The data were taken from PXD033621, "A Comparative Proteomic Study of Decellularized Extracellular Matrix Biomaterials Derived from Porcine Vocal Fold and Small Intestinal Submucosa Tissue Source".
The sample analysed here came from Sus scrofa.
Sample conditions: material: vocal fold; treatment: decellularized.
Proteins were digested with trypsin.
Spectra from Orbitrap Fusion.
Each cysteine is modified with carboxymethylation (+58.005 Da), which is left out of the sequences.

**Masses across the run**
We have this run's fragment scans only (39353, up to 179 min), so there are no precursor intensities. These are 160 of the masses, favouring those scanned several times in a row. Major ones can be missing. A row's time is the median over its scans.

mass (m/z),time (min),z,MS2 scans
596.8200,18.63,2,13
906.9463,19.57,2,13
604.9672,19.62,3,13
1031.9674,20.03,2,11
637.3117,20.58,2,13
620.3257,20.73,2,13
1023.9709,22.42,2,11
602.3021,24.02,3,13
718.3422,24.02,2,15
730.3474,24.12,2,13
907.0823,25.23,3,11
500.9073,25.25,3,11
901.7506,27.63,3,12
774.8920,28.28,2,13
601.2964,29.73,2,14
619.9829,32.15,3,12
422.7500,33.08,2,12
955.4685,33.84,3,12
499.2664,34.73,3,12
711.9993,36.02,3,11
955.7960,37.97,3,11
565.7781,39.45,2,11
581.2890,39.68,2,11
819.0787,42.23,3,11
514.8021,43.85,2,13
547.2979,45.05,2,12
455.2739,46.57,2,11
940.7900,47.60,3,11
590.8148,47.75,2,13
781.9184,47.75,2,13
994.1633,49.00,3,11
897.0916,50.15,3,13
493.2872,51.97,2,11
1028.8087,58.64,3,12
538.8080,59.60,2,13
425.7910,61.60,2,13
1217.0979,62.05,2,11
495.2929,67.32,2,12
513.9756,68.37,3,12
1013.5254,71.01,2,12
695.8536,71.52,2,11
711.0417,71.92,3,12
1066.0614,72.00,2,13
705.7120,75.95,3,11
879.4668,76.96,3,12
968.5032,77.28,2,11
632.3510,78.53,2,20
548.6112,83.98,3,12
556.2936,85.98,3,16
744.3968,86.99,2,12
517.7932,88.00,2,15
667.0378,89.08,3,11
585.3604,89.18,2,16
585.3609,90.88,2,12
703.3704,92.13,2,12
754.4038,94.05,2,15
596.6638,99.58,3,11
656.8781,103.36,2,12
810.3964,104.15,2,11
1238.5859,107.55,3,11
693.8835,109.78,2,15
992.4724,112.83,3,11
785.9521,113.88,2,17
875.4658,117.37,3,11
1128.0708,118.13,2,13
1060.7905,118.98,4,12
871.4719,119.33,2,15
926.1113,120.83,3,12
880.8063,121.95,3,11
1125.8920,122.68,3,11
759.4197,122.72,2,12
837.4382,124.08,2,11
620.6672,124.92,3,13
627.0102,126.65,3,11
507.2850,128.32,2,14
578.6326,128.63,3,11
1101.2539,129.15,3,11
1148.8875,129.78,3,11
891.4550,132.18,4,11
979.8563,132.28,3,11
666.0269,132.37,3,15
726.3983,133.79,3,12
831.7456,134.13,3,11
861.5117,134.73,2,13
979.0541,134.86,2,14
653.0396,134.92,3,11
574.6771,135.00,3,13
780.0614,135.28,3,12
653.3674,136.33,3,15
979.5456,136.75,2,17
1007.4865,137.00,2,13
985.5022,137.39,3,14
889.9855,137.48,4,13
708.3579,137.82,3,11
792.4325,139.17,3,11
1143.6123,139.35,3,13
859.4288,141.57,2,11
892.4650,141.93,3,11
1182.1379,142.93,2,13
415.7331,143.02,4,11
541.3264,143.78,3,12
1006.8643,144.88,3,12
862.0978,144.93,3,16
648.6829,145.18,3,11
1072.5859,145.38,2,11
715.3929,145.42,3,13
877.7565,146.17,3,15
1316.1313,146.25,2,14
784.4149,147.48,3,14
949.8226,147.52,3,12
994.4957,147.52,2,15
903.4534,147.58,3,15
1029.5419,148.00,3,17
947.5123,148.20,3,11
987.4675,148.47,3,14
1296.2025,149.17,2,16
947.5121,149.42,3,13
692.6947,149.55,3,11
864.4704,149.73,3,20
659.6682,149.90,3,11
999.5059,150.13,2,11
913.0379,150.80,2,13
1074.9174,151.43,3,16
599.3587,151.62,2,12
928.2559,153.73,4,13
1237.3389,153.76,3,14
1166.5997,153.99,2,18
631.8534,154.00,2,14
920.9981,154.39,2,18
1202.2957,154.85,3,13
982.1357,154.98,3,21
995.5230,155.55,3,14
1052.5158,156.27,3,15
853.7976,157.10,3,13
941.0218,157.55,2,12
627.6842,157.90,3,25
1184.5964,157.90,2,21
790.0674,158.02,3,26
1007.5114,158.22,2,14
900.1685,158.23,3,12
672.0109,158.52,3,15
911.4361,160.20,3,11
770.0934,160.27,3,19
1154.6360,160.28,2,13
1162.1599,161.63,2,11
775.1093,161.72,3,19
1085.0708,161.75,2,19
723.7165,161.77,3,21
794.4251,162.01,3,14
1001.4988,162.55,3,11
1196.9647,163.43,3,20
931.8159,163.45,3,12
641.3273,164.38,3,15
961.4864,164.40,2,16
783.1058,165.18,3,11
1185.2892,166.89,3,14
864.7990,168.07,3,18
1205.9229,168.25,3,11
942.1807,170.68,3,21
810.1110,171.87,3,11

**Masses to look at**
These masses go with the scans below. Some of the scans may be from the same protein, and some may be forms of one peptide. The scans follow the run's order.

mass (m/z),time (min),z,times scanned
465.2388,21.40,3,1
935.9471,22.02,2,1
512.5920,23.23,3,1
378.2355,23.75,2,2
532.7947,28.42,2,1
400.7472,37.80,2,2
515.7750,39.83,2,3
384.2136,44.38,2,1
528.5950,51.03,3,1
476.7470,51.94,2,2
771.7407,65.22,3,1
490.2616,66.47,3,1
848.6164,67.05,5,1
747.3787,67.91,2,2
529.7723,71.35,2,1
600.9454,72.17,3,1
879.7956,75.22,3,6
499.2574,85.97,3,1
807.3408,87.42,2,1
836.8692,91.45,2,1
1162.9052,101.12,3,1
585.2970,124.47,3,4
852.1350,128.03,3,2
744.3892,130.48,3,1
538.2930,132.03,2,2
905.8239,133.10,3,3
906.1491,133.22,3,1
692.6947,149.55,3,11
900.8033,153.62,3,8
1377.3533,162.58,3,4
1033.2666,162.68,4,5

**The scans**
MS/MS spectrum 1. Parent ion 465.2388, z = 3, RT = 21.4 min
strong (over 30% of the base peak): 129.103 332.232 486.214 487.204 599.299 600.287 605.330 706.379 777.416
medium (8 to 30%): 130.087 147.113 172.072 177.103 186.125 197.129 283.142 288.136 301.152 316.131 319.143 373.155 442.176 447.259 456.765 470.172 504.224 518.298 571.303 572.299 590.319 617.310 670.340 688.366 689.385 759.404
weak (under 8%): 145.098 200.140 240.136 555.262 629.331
Interpreted peaks: {"y(1)": 147.11, "y(3)": 332.23, "y(4)": 447.26, "y(5)": 518.30, "y(6)": 605.33, "y(7)": 706.38, "y(8)": 777.42, "b(5)": 504.22, "b(6)": 617.31, "y(1)-H2O": 129.10, "y(1)-NH3": 130.09, "y(7)-H2O": 688.37, "y(8)-H2O": 759.40, "b(3)-NH3": 316.13, "b(4)-NH3": 373.16, "b(5)-H2O": 486.21, "b(6)-H2O": 599.30, "b(6)-NH3": 600.29, "b(7)-H2O": 670.34, "int GN": 172.07, "int GK": 186.13, "int DGK": 301.15, "int FGN": 319.14}
Hits: {"QGFGNIATSADGKK": "99%"}
From: Fibrinogen beta chain (A0A480TMT6)

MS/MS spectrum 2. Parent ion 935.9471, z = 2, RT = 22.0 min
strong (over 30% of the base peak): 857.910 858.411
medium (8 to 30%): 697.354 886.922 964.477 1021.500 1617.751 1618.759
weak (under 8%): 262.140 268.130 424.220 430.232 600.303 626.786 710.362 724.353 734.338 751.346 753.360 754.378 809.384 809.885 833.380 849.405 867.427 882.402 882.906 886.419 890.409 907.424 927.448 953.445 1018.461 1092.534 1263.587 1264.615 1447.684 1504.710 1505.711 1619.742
Interpreted peaks: -
Hits: none found

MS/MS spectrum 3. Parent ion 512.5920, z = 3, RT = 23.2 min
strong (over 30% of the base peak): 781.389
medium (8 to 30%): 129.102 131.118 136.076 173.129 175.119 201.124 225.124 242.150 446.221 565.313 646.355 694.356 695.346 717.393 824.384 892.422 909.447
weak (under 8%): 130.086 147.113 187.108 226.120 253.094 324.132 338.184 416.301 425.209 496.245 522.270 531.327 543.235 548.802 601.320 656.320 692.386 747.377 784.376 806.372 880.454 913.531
Interpreted peaks: {"y(1)": 175.12, "y(3)": 416.30, "y(4)": 531.33, "y(5)": 646.36, "y(6)": 717.39, "y(7)": 880.45, "y(10)(2+)": 601.32, "b(5)": 543.24, "b(6)": 656.32, "Imm-Y": 136.08}
Hits: {"GNYHAIYADDLKR": "99%"}
From: Protein S100 (S100A8, C3S7K5)

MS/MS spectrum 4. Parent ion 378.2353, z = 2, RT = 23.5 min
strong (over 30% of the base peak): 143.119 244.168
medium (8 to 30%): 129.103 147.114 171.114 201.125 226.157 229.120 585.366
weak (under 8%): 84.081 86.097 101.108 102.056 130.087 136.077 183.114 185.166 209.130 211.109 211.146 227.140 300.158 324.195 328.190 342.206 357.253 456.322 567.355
Interpreted peaks: {"y(1)": 147.11, "y(2)": 244.17, "y(3)": 357.25, "y(4)": 456.32, "y(5)": 585.37, "b(2)": 171.11, "b(3)": 300.16, "y(1)-H2O": 129.10, "y(1)-NH3": 130.09, "y(2)-H2O": 226.16, "y(2)-NH3": 227.14, "y(5)-H2O": 567.36, "a(2)": 143.12, "int VE-CO": 201.13, "int VE-H2O": 211.11, "int IP": 211.15, "int VE": 229.12, "int EVI-H2O": 324.20, "int VEV": 328.19, "int EVI": 342.21, "Imm-K-NH3": 84.08, "Imm-L/I": 86.10, "Imm-K": 101.11, "Imm-E": 102.06}
Hits: {"AVEVIPK": "99%"}
From: Gelsolin (GSN, P20305)

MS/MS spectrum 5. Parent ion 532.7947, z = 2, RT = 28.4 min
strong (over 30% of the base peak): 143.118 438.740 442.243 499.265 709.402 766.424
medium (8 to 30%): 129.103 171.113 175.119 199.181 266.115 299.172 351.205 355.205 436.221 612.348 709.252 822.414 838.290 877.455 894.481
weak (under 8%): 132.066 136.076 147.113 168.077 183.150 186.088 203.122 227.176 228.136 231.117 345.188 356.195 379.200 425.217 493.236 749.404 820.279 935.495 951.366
Interpreted peaks: {"y(1)": 175.12, "y(3)": 345.19, "y(4)": 442.24, "y(5)": 499.27, "y(6)": 612.35, "y(7)": 709.40, "y(7)(2+)": 355.21, "y(8)": 766.42, "y(9)": 894.48, "b(2)": 171.11, "b(3)": 299.17, "b(4)": 356.20, "y(4)-NH3": 425.22, "y(8)-NH3": 749.40, "y(9)-NH3": 877.46, "b(5)-NH3": 436.22, "a(2)": 143.12, "int QG": 186.09}
Hits: {"GLQGPLGPP[Oxidation]GR": "70%"}
From: Collagen type V alpha 3 chain (COL5A3, A0A8D1M359), if the peptide is right

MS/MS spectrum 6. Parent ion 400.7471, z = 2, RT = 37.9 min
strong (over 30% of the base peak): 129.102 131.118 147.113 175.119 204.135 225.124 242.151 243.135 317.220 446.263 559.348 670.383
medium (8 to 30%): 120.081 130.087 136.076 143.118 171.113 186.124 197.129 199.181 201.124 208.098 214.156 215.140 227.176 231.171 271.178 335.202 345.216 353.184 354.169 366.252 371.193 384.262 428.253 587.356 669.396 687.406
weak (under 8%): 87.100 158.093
Interpreted peaks: {"y(1)": 147.11, "y(2)": 204.14, "y(3)": 317.22, "y(4)": 446.26, "y(5)": 559.35, "y(6)": 687.41, "b(2)": 242.15, "y(1)-H2O": 129.10, "y(1)-NH3": 130.09, "y(2)-H2O": 186.12, "y(4)-H2O": 428.25, "y(6)-H2O": 669.40, "y(6)-NH3": 670.38, "y(6)-H2O(2+)": 335.20, "b(2)-NH3": 225.12, "a(2)": 214.16, "int IG-CO": 143.12, "int IG": 171.11, "int IE-CO": 215.14, "int IE": 243.14, "int QIE-H2O": 353.18, "int QIE": 371.19}
Hits: {"LQIEIGK": "90%"}

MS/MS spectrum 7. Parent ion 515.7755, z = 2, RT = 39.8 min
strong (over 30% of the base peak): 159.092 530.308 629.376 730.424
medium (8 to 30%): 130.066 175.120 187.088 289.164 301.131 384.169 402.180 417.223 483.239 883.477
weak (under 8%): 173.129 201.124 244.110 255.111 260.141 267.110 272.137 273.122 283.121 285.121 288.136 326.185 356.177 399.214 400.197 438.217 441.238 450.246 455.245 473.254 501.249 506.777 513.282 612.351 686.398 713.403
Interpreted peaks: {"y(1)": 175.12, "y(2)": 289.16, "y(3)": 417.22, "y(4)": 530.31, "y(5)": 629.38, "y(6)": 730.42, "b(3)": 301.13, "b(4)": 402.18, "b(5)": 501.25, "y(2)-NH3": 272.14, "y(3)-H2O": 399.21, "y(3)-NH3": 400.20, "y(4)-NH3": 513.28, "y(5)-NH3": 612.35, "y(6)-NH3": 713.40, "y(7)-NH3(2+)": 450.25, "b(3)-H2O": 283.12, "b(4)-H2O": 384.17, "b(5)-H2O": 483.24, "a(5)": 473.25, "precursor-H2O(2+)": 506.78, "int TV-CO": 173.13, "int TV": 201.12, "int GW": 244.11, "int WT-CO": 260.14, "int WT": 288.14, "Imm-W": 159.09}
Hits: {"GGWTVIQNR": "99%"}
From: Fibrinogen beta chain (A0A480TMT6)

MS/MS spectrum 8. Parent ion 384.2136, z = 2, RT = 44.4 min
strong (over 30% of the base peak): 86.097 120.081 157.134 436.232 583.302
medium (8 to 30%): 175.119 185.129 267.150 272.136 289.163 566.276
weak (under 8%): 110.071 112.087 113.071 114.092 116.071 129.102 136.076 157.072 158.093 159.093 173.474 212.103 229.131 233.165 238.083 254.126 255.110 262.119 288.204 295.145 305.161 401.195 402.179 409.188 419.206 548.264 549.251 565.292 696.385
Interpreted peaks: {"y(1)": 175.12, "y(3)": 289.16, "y(4)": 436.23, "y(5)": 583.30, "y(6)": 696.39, "b(2)": 185.13, "y(1)-NH3": 158.09, "y(3)-NH3": 272.14, "y(4)-NH3": 419.21, "y(5)-NH3": 566.28, "a(2)": 157.13, "int FGG": 262.12, "int FF-CO": 267.15, "int FF": 295.15, "int FFGG": 409.19, "Imm-L/I": 86.10, "Imm-R-NH3": 112.09, "Imm-F": 120.08}
Hits: {"ALFFGGR": "99%"}
From: tRNA endonuclease ANKZF1 (A0A8D1BZQ2)

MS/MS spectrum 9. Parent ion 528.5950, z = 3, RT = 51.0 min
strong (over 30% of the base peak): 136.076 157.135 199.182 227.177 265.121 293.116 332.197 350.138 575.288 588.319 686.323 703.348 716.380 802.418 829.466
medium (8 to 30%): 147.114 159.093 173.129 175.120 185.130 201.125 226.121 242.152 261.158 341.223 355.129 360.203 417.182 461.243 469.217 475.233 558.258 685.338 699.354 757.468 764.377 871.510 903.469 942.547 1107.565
Interpreted peaks: {"y(1)": 147.11, "y(2)": 261.16, "y(3)": 332.20, "y(4)": 461.24, "y(5)": 575.29, "y(6)": 703.35, "y(7)": 802.42, "y(8)": 903.47, "y(10)": 1107.57, "b(2)": 185.13, "y(5)-NH3": 558.26, "y(6)-H2O": 685.34, "y(6)-NH3": 686.32, "b(7)-H2O": 764.38, "a(2)": 157.14, "int TV-CO": 173.13, "int TV": 201.13, "int YE-CO": 265.12, "int YE": 293.12, "int YEG": 350.14, "Imm-Y": 136.08}
Hits: {"AIYEGFTVQNEANK": "99%"}
From: Fibrinogen beta chain (A0A480TMT6)

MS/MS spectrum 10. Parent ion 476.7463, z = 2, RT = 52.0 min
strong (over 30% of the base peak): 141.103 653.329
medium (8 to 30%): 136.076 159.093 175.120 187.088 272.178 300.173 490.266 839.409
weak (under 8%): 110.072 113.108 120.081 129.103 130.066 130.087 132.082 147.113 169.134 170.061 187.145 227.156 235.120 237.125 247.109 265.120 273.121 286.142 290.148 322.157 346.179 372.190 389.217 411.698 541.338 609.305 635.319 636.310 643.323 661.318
Interpreted peaks: {"y(1)": 175.12, "y(2)": 290.15, "y(3)": 389.22, "y(4)": 490.27, "y(5)": 653.33, "y(6)": 839.41, "b(2)": 300.17, "y(2)-NH3": 273.12, "y(3)-NH3": 372.19, "y(4)-NH3(2+)": 237.13, "y(5)-H2O": 635.32, "y(6)-NH3(2+)": 411.70, "a(2)": 272.18, "int YT-H2O": 247.11, "int YT": 265.12, "Imm-Y": 136.08, "Imm-W": 159.09}
Hits: {"LWYTVDR": "99%"}
From: NADH-cytochrome b5 reductase 3 (CYB5R3, P83686)

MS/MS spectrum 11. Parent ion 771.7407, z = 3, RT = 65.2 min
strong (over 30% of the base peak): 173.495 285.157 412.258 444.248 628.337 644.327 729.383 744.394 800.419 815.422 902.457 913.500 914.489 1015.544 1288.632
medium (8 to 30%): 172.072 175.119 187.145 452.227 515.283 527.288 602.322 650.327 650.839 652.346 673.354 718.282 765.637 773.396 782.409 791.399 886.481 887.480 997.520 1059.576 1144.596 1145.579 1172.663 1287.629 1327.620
Interpreted peaks: {"y(4)": 412.26, "y(6)": 628.34, "y(7)": 729.38, "y(8)": 800.42, "y(9)": 913.50, "b(4)": 452.23, "b(6)": 652.35, "b(7)": 815.42, "b(8)": 914.49, "b(9)": 1015.54, "b(12)": 1287.63, "b(12)(2+)": 644.33, "y(8)-H2O": 782.41, "b(9)-H2O": 997.52, "a(8)": 886.48, "int NG": 172.07, "int NGL": 285.16, "b(12)+i": 1288.63}
Hits: {"SNIHSIYVTTNGLIATSEPPAK": "90%"}
From: Nidogen-1 (A0A8D1T8J4)

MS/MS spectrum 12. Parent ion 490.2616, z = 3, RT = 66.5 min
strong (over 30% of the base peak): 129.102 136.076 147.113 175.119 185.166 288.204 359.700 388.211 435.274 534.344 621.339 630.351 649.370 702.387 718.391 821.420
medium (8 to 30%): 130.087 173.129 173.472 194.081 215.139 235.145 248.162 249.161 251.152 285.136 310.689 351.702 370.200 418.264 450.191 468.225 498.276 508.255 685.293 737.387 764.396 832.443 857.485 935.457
Interpreted peaks: {"y(1)": 175.12, "y(2)": 288.20, "y(3)": 435.27, "y(4)": 534.34, "y(5)": 649.37, "y(6)": 764.40, "y(7)": 821.42, "b(2)": 251.15, "b(3)": 388.21, "b(8)(2+)": 468.23, "b(3)-H2O": 370.20, "b(5)-H2O": 630.35}
Hits: {"LHHFLGDDVFLR": "99%"}
From: Alpha-1,4 glucan phosphorylase (A0A4X1SEW9)

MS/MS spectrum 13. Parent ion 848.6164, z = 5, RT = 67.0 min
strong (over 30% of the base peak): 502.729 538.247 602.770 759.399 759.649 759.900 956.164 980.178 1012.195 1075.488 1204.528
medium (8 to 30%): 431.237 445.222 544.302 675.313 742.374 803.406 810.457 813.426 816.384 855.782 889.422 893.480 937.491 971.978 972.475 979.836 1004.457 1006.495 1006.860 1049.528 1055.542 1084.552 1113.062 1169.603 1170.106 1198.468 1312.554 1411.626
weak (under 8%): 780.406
Interpreted peaks: {"y(4)": 431.24, "y(6)": 675.31, "y(7)": 803.41, "y(15)(2+)": 816.38, "y(18)(2+)": 971.98, "y(20)(2+)": 1084.55, "y(21)(2+)": 1113.06, "y(21)(3+)": 742.37, "y(22)(2+)": 1169.60, "y(26)(3+)": 937.49, "y(28)(3+)": 980.18, "y(30)(3+)": 1055.54, "b(5)": 544.30, "b(8)": 889.42, "b(9)": 1004.46, "b(9)(2+)": 502.73, "b(10)": 1075.49, "b(10)(2+)": 538.25, "b(11)": 1204.53, "b(11)(2+)": 602.77, "b(14)-H2O": 1411.63, "y(18)(2+)+i": 972.48, "y(22)(2+)+i": 1170.11}
Hits: {"AHVHVSEEDAEPAGMLQ[Deamidated]VLGPKPTLPEGTEDTVKEDAANR": "45%", "AHVHVSEEDAEPAGMLQVLGPKPTLPEGTEDTVKEDAANR picked at isotope +1": "35%"}
From: Gelsolin (GSN, P20305)

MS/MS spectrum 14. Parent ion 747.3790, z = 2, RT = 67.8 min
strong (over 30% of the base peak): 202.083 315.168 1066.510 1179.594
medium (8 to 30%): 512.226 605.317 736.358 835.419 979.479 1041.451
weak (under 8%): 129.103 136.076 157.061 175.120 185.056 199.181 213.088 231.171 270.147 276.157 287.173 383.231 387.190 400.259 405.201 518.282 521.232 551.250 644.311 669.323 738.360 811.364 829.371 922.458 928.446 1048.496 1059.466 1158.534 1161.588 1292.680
Interpreted peaks: {"y(2)": 276.16, "y(3)": 405.20, "y(4)": 518.28, "y(5)": 605.32, "y(6)": 736.36, "y(7)": 835.42, "y(8)": 922.46, "y(9)": 979.48, "y(10)": 1066.51, "y(11)": 1179.59, "y(12)": 1292.68, "b(2)": 202.08, "b(3)": 315.17, "y(1)-H2O": 129.10, "y(3)-H2O": 387.19, "y(10)-H2O": 1048.50, "y(11)-H2O": 1161.59, "b(2)-NH3": 185.06, "a(3)": 287.17}
Hits: {"SNLISGSVMSIEEK": "99%"}
From: Prenylcysteine oxidase 1 (A0A8D0SAL8)

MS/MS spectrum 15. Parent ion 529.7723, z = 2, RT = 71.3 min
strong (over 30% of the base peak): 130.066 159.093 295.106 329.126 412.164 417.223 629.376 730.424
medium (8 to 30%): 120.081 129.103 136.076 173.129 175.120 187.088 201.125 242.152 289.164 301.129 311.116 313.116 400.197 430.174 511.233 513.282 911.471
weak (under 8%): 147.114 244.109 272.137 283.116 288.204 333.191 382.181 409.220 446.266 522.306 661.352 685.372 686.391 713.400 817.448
Relative to scan 7, the neutral mass is about 27.99 Da heavier. Recurring here: scan 7's y(1), y(2), y(3), y(5) and y(6). Shifted by that mass: scan 7's b(3) to 329.13, b(4) to 430.17.
Interpreted peaks: {"y(1)": 175.12, "y(2)": 289.16, "y(3)": 417.22, "y(5)": 629.38, "y(6)": 730.42, "b(3)": 329.13, "b(4)": 430.17, "y(2)-NH3": 272.14, "y(3)-NH3": 400.20, "y(4)-NH3": 513.28, "y(6)-NH3": 713.40, "b(3)-H2O": 311.12, "b(4)-H2O": 412.16, "b(5)-H2O": 511.23, "a(3)": 301.13, "int TV-CO": 173.13, "int TV": 201.13, "int IQ": 242.15, "int GW": 244.11, "Imm-W": 159.09}
Hits: {"[Formyl]-GGWTVIQNR": "90%"}
From: Fibrinogen beta chain (A0A480TMT6)

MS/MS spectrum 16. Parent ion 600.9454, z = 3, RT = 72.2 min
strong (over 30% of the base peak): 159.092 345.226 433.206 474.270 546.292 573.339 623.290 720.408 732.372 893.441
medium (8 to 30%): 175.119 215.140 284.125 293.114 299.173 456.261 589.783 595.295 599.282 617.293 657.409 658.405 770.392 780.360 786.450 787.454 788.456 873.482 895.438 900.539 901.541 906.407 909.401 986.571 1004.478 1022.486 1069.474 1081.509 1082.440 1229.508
Interpreted peaks: {"y(4)": 433.21, "y(5)": 546.29, "y(6)": 732.37, "y(7)": 895.44, "y(9)": 1081.51, "y(10)(2+)": 589.78, "b(5)": 623.29, "b(8)": 906.41, "b(9)": 1069.47, "a(5)": 595.30, "int PGE": 284.13, "Imm-W": 159.09}
Hits: {"KYCGIPGEYWLGNDK": "90%"}
From: Fibrinogen beta chain (A0A480TMT6)

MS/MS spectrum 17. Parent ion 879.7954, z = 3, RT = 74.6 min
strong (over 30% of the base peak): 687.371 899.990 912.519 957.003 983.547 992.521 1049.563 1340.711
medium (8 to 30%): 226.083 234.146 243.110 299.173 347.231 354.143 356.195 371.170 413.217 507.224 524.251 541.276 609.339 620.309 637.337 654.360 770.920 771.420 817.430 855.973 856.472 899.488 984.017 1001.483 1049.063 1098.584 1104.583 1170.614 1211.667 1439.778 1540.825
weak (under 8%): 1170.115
Interpreted peaks: -
Hits: none found

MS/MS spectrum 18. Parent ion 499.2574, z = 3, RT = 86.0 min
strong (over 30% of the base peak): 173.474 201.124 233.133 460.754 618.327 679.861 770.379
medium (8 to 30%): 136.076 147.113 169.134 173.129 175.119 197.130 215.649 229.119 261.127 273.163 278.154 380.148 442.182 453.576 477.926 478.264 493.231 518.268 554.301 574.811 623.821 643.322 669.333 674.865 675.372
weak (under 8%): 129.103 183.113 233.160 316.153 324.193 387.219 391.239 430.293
Interpreted peaks: {"y(1)": 175.12, "y(3)": 430.29, "y(3)(2+)": 215.65, "y(4)(2+)": 273.16, "y(6)(2+)": 387.22, "y(7)(2+)": 460.75, "y(8)(2+)": 518.27, "y(9)(2+)": 574.81, "y(10)(2+)": 618.33, "y(11)(2+)": 674.87, "b(2)": 261.13, "y(5)-NH3": 643.32, "b(2)-CH4SO": 197.13, "a(2)": 233.13, "precursor-CH4SO(3+)": 477.93, "int SLD": 316.15, "precursor-CH4SO(3+)+i": 478.26, "y(11)(2+)+i": 675.37}
Hits: {"M[Oxidation]LSLDFLDDVRR": "99%"}
From: Signal peptidase complex catalytic subunit SEC11 (SEC11A, A0A8D0UYI8)

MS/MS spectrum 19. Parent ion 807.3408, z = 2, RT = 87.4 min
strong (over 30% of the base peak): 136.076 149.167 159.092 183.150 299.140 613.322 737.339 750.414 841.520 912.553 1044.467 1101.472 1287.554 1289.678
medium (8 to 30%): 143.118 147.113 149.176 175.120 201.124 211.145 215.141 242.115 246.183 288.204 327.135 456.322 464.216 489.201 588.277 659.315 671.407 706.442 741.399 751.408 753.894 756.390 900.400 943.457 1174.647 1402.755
Interpreted peaks: {"y(1)": 147.11, "y(4)": 464.22, "y(6)": 737.34, "y(7)": 900.40, "y(10)": 1101.47, "y(11)": 1287.55, "b(2)": 327.14, "y(2)-NH3": 201.12, "a(2)": 299.14, "Imm-Y": 136.08, "Imm-W": 159.09}
Hits: {"YYWGGSYSWDMAK": "99%"}
From: Fibrinogen beta chain (A0A480TMT6)

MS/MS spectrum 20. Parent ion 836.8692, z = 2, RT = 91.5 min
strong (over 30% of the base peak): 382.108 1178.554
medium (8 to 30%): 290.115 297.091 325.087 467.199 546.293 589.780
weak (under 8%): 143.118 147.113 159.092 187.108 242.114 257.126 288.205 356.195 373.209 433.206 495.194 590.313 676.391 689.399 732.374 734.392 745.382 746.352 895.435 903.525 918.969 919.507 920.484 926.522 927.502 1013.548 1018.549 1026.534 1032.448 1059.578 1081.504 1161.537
Relative to scan 16, this peptide measures about 128.09 Da lighter. Shared peaks include scan 16's y(4), y(5), y(6), y(7), y(9) and y(10)(2+). Shifted by that mass: that scan's b(5) to 495.19 (b(4) here).
Interpreted peaks: {"y(1)": 147.11, "y(4)": 433.21, "y(5)": 546.29, "y(6)": 732.37, "y(7)": 895.44, "y(9)": 1081.50, "y(10)": 1178.55, "y(10)(2+)": 589.78, "b(2)": 325.09, "b(3)": 382.11, "b(4)": 495.19, "y(10)-NH3": 1161.54, "a(2)": 297.09, "a(4)": 467.20, "int PGEYWL": 746.35, "Imm-W": 159.09}
Hits: {"YCGIPGEYWLGNDK": "99%"}
From: Fibrinogen beta chain (A0A480TMT6)

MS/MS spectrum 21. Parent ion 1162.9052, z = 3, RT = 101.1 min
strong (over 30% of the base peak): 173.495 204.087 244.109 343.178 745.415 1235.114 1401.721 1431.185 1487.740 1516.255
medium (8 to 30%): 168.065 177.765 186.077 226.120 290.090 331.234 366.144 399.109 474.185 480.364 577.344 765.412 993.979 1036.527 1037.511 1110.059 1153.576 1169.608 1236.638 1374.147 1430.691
Interpreted peaks: {"y(3)": 331.23, "y(7)": 745.42, "y(13)": 1401.72, "y(14)(2+)": 765.41, "y(19)(2+)": 1036.53, "y(20)(2+)": 1110.06, "y(21)(2+)": 1153.58, "y(22)(2+)": 1235.11, "y(24)(2+)": 1374.15, "y(25)(2+)": 1431.19, "y(26)(2+)": 1487.74, "y(27)(2+)": 1516.26, "b(2)": 244.11, "b(3)": 343.18}
Hits: {"GWVLGLNN[Deamidated]YYSFASQQQKPEDTTIPSTELAK": "65%", "GWVLGLN[Deamidated]NYYSFASQQQKPEDTTIPSTELAK": "25%"}
From: 26S proteasome non-ATPase regulatory subunit 8 (PSMD8, A0A287B5Q7)

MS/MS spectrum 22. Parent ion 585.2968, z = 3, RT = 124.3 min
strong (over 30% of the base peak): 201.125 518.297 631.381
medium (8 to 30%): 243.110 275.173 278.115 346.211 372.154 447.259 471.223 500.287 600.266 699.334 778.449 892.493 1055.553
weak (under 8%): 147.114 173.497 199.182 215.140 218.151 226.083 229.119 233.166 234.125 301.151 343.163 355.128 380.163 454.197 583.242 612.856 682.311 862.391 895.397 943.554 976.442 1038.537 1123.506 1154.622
Interpreted peaks: {"y(1)": 147.11, "y(2)": 218.15, "y(3)": 275.17, "y(4)": 346.21, "y(5)": 447.26, "y(6)": 518.30, "y(7)": 631.38, "y(8)": 778.45, "y(9)": 892.49, "y(10)": 1055.55, "y(11)": 1154.62, "b(2)": 229.12, "b(3)": 343.16, "b(4)": 471.22, "b(5)": 600.27, "b(6)": 699.33, "b(7)": 862.39, "b(8)": 976.44, "b(9)": 1123.51, "y(6)-H2O": 500.29, "y(10)-NH3": 1038.54, "b(4)-NH3": 454.20, "b(5)-NH3": 583.24, "b(6)-NH3": 682.31, "a(2)": 201.13, "int NQ": 243.11, "int YN": 278.12, "int ATAG": 301.15, "int NQE": 372.15}
Hits: {"DINQEVYNFLATAGAK": "99%"}
From: Aconitate hydratase, mitochondrial (ACO2, P16276)

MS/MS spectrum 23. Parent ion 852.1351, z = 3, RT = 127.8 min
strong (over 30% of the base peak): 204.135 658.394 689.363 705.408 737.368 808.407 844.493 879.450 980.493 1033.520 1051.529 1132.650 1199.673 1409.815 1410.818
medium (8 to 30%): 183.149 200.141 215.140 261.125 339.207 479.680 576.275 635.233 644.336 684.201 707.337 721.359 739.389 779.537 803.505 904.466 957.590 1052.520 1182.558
Interpreted peaks: {"y(2)": 204.14, "y(6)": 658.39, "y(8)": 844.49, "y(9)": 957.59, "y(11)": 1199.67, "y(13)": 1409.82, "y(13)(2+)": 705.41, "b(2)": 261.13, "b(5)": 576.28, "b(6)": 689.36, "int IQP": 339.21, "y(13)+i": 1410.82}
Hits: {"M[Oxidation]ISDLLASGIQPLQNLSVLNQVGK": "90%"}
From: maleylacetoacetate isomerase (GSTZ1, A0A8D1MYG3)
Likely also present: LCYVALDFEQEMATAASSSSLEK [z=3] - b(6) 721.36, y(7) 737.37, y(8) 808.41, y(9) 879.45, y(10) 980.49, y(11) 1051.53

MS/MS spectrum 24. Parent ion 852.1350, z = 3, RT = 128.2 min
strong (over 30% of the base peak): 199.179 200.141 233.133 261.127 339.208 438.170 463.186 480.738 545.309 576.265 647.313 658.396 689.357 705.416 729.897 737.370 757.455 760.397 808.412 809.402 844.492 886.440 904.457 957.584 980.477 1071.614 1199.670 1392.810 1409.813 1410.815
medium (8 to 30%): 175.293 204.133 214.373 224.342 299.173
The same precursor as scan 23 and at about the same time. Recurring here: scan 23's b(6), y(2), y(6), y(8), y(9), y(11), y(13) and y(13)(2+).
Interpreted peaks: {"y(2)": 204.13, "y(5)": 545.31, "y(6)": 658.40, "y(7)": 757.46, "y(8)": 844.49, "y(9)": 957.58, "y(10)": 1071.61, "y(11)": 1199.67, "y(13)": 1409.81, "y(13)(2+)": 705.42, "b(2)": 261.13, "b(4)": 463.19, "b(5)": 576.27, "b(6)": 689.36, "b(7)": 760.40, "b(9)": 904.46, "y(13)-NH3": 1392.81, "b(9)-H2O": 886.44, "a(2)": 233.13, "int GIQ": 299.17, "y(13)+i": 1410.82}
Hits: {"M[Oxidation]ISDLLASGIQPLQNLSVLNQVGK": "99%"}
From: maleylacetoacetate isomerase (GSTZ1, A0A8D1MYG3)

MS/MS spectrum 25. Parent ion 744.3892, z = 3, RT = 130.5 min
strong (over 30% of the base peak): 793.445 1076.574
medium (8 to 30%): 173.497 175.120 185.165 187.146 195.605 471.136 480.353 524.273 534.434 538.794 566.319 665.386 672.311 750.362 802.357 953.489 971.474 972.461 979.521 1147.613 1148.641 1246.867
Interpreted peaks: {"y(1)": 175.12, "y(4)": 566.32, "y(5)": 665.39, "y(6)": 793.45, "y(7)": 979.52, "y(8)": 1076.57, "y(8)(2+)": 538.79, "y(9)": 1147.61, "b(7)": 672.31, "b(10)": 971.47, "a(2)": 185.17}
Hits: {"IVEGSDAEIGLAPWQVMIFR": "90%"}
From: Prothrombin (F2, Q19AZ8)

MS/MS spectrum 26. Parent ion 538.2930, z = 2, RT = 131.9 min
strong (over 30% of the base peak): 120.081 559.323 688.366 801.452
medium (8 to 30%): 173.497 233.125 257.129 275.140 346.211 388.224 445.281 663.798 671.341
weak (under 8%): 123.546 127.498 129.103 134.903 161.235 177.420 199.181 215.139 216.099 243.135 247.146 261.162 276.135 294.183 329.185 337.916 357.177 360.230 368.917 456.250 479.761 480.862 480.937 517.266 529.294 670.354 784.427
Interpreted peaks: {"y(4)": 445.28, "y(5)": 559.32, "y(6)": 688.37, "y(7)": 801.45, "b(2)": 275.14, "b(3)": 388.22, "b(4)": 517.27, "y(1)-H2O": 129.10, "y(6)-H2O": 670.35, "y(6)-NH3": 671.34, "y(7)-NH3": 784.43, "b(2)-H2O": 257.13, "a(2)": 247.15, "a(3)": 360.23, "precursor-H2O(2+)": 529.29, "int LE-CO": 215.14, "int LE": 243.14, "int FL": 261.16, "int LEN": 357.18, "Imm-F": 120.08}
Hits: {"[Formyl]-VFLENGQIK": "85%"}
From: FERM and PDZ domain containing 3 (FRMPD3, A0A8D1AL80)

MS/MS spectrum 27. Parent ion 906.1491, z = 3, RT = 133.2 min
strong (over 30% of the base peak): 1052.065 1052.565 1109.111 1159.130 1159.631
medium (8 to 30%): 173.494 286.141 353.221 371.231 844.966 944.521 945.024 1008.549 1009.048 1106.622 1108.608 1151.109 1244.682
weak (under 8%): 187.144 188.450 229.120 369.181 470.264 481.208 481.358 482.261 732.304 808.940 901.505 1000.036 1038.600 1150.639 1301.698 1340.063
Interpreted peaks: {"y(4)": 470.26, "y(13)(2+)": 808.94, "y(16)(2+)": 944.52, "y(17)(2+)": 1009.05, "y(18)(2+)": 1052.57, "y(19)(2+)": 1109.11, "y(20)(2+)": 1159.63, "y(22)(2+)": 1244.68, "b(2)": 229.12, "b(3)": 286.14, "y(17)-H2O(2+)": 1000.04, "y(20)-H2O(2+)": 1150.64, "y(20)-NH3(2+)": 1151.11, "b(5)-H2O": 482.26, "y(16)(2+)+i": 945.02}
Hits: {"IDGITLSQ[Deamidated]SLAIIEYLEETRPTPR": "50%", "IDGITLSQSLAIIEYLEETRPTPR picked at isotope +1": "10%"}
From: maleylacetoacetate isomerase (GSTZ1, A0A8D1MYG3), if the peptide is right

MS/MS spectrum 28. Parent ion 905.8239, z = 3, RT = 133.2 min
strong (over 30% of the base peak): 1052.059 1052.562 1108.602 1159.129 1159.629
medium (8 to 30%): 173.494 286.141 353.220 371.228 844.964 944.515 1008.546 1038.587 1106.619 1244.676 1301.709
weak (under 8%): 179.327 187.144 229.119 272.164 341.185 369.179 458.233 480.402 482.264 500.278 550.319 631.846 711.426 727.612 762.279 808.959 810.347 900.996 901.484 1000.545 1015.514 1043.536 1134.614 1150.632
Interpreted peaks: {"y(15)(2+)": 901.00, "y(16)(2+)": 944.52, "y(17)(2+)": 1008.55, "y(18)(2+)": 1052.06, "y(19)(2+)": 1108.60, "y(20)(2+)": 1159.13, "b(2)": 229.12, "b(3)": 286.14, "b(5)": 500.28, "b(5)-H2O": 482.26, "int GIT": 272.16, "y(18)(2+)+i": 1052.56, "y(20)(2+)+i": 1159.63}
Hits: {"IDGITLSQSLAIIEYLEETRPTPR": "90%"}
From: maleylacetoacetate isomerase (GSTZ1, A0A8D1MYG3)

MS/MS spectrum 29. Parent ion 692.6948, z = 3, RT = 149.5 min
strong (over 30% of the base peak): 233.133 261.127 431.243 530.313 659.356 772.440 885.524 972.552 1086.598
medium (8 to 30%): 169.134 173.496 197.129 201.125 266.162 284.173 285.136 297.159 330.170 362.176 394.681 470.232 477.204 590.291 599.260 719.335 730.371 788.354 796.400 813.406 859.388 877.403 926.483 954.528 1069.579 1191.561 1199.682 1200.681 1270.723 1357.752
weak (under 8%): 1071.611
Interpreted peaks: {"y(2)": 284.17, "y(3)": 431.24, "y(4)": 530.31, "y(5)": 659.36, "y(6)": 772.44, "y(7)": 885.52, "y(8)": 972.55, "y(9)": 1086.60, "y(10)": 1199.68, "y(11)": 1270.72, "y(12)": 1357.75, "b(2)": 261.13, "b(3)": 362.18, "b(4)": 477.20, "b(5)": 590.29, "b(6)": 719.34, "b(8)": 877.40, "b(11)": 1191.56, "y(2)-H2O": 266.16, "y(9)-NH3": 1069.58, "b(2)-CH4SO": 197.13, "b(7)-H2O": 788.35, "b(8)-CH4SO": 813.41, "b(8)-H2O": 859.39, "b(9)-CH4SO": 926.48, "a(2)": 233.13, "int SL": 201.13, "int FH": 285.14, "int LTD": 330.17, "y(10)+i": 1200.68}
Hits: {"M[Oxidation]LTDLESAINSLIEVFHK": "99%"}
From: Protein S100 (S100A8, C3S7K5)

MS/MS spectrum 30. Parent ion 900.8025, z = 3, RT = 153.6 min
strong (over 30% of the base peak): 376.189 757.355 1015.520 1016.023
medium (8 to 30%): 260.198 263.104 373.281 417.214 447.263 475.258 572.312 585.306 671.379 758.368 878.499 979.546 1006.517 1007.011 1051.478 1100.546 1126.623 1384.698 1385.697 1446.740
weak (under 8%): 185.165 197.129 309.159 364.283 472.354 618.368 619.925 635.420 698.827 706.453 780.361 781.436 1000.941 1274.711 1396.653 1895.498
Interpreted peaks: {"y(2)": 260.20, "y(3)": 373.28, "y(4)": 472.35, "y(5)": 635.42, "y(6)": 706.45, "y(8)": 878.50, "y(9)": 979.55, "y(10)": 1126.62, "y(18)(2+)": 1015.52, "b(2)": 263.10, "b(3)": 376.19, "b(4)": 475.26, "b(5)": 572.31, "b(6)": 671.38, "y(18)-H2O(2+)": 1006.52, "y(18)-NH3(2+)": 1007.01, "a(4)": 447.26, "int VP": 197.13, "int PPN": 309.16, "int PPNLY": 585.31, "int PVPPNL": 618.37, "y(18)(2+)+i": 1016.02}
Hits: {"FDLVPVPPNLYGDFFTGDAYVILK": "99%"}
From: Gelsolin (GSN, P20305)

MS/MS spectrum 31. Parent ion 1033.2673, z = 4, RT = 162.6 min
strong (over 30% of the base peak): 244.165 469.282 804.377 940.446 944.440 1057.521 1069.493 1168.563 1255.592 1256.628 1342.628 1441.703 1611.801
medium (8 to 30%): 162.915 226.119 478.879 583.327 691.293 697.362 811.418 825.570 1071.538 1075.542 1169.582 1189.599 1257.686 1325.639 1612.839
Interpreted peaks: {"y(2)": 244.17, "y(4)": 469.28, "y(5)": 583.33, "y(6)": 697.36, "y(7)": 811.42, "y(8)": 940.45, "y(9)": 1069.49, "y(10)": 1168.56, "y(11)": 1255.59, "y(12)": 1342.63, "y(13)": 1441.70, "y(15)": 1611.80, "b(6)": 691.29, "b(7)": 804.38, "b(10)": 1075.54, "b(9)-H2O": 944.44, "b(10)-H2O": 1057.52, "int PQ": 226.12}
Hits: {"ALDEFDLGTILTTDNPDLFINSIGLVSSVEENNNPQPK": "90%"}
From: Prenylcysteine oxidase 1 (A0A8D0SAL8)

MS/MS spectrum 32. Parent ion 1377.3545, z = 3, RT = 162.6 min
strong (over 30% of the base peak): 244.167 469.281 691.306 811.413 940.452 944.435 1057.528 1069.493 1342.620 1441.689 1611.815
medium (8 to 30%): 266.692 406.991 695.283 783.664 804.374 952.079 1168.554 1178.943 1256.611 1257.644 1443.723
Same neutral mass as scan 31, at another charge and at about the same time. Shared peaks include that scan's y(4), y(7), y(8), y(9), y(10), y(12), y(13) and y(15).
Interpreted peaks: {"y(2)": 244.17, "y(4)": 469.28, "y(7)": 811.41, "y(8)": 940.45, "y(9)": 1069.49, "y(10)": 1168.55, "y(12)": 1342.62, "y(13)": 1441.69, "y(15)": 1611.82, "b(6)": 691.31, "b(7)": 804.37, "b(9)-H2O": 944.44, "b(10)-H2O": 1057.53}
Hits: {"ALDEFDLGTILTTDNPDLFINSIGLVSSVEENNNPQPK": "90%"}
From: Prenylcysteine oxidase 1 (A0A8D0SAL8)

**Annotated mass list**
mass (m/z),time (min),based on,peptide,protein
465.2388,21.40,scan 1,QGFGNIATSADGKK,Fibrinogen beta chain (A0A480TMT6)
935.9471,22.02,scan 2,unassigned,-
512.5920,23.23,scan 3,GNYHAIYADDLKR,S100A8
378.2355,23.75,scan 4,AVEVIPK,GSN
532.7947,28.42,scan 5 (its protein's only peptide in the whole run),GLQGPLGPP[Oxidation]GR (uncertain),"COL5A3, if the peptide is right (rests on one peptide)"
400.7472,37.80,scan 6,LQIEIGK,-
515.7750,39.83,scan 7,GGWTVIQNR,Fibrinogen beta chain (A0A480TMT6)
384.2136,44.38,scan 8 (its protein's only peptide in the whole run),ALFFGGR,tRNA endonuclease ANKZF1 (A0A8D1BZQ2) (rests on one peptide)
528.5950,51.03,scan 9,AIYEGFTVQNEANK,Fibrinogen beta chain (A0A480TMT6)
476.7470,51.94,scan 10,LWYTVDR,CYB5R3
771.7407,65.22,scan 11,SNIHSIYVTTNGLIATSEPPAK,Nidogen-1 (A0A8D1T8J4)
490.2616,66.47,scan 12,LHHFLGDDVFLR,"Alpha-1,4 glucan phosphorylase (A0A4X1SEW9)"
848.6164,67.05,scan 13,AHVHVSEEDAEPAGMLQ[Deamidated]VLGPKPTLPEGTEDTVKEDAANR (uncertain),GSN
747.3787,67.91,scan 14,SNLISGSVMSIEEK,Prenylcysteine oxidase 1 (A0A8D0SAL8)
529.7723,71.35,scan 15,[Formyl]-GGWTVIQNR,Fibrinogen beta chain (A0A480TMT6)
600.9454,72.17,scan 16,KYCGIPGEYWLGNDK,Fibrinogen beta chain (A0A480TMT6)
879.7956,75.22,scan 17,unassigned,-
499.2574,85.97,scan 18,M[Oxidation]LSLDFLDDVRR,SEC11A
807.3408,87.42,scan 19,YYWGGSYSWDMAK,Fibrinogen beta chain (A0A480TMT6)
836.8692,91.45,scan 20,YCGIPGEYWLGNDK,Fibrinogen beta chain (A0A480TMT6)
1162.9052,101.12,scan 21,GWVLGLNN[Deamidated]YYSFASQQQKPEDTTIPSTELAK (site uncertain),PSMD8
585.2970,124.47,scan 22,DINQEVYNFLATAGAK,ACO2
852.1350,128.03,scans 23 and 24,M[Oxidation]ISDLLASGIQPLQNLSVLNQVGK,GSTZ1
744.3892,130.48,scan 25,IVEGSDAEIGLAPWQVMIFR,F2
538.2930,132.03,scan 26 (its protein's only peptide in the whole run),[Formyl]-VFLENGQIK,FRMPD3 (rests on one peptide)
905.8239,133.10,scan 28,IDGITLSQSLAIIEYLEETRPTPR,GSTZ1
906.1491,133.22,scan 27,IDGITLSQ[Deamidated]SLAIIEYLEETRPTPR (only a guess),"GSTZ1, if the peptide is right"
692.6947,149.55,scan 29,M[Oxidation]LTDLESAINSLIEVFHK,S100A8
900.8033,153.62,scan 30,FDLVPVPPNLYGDFFTGDAYVILK,GSN
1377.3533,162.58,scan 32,ALDEFDLGTILTTDNPDLFINSIGLVSSVEENNNPQPK,Prenylcysteine oxidase 1 (A0A8D0SAL8)
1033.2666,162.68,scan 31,ALDEFDLGTILTTDNPDLFINSIGLVSSVEENNNPQPK,Prenylcysteine oxidase 1 (A0A8D0SAL8)

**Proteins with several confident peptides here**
- Scans 1, 7, 9, 15, 16, 19 and 20: 6 peptides of Fibrinogen beta chain (A0A480TMT6). These scans cover residues 281-289, 305-332, 358-371 and 450-462 of its 495 residues.
- Scans 3 and 29: 2 peptides of Protein S100 (S100A8, C3S7K5). These scans cover residues 1-18 and 24-36 of its 89 residues.
- Scans 4, 13 and 30: 3 peptides of Gelsolin (GSN, P20305). These scans cover residues 66-89, 246-285 and 568-574 of its 772 residues.
- Scans 14, 31 and 32: 2 peptides of Prenylcysteine oxidase 1 (A0A8D0SAL8). These scans cover residues 292-305 and 386-423 of its 530 residues.
- Scans 23, 24 and 28: 2 peptides of maleylacetoacetate isomerase (GSTZ1, A0A8D1MYG3). These scans cover residues 95-118 and 132-155 of its 247 residues. Scan 27 may belong here too.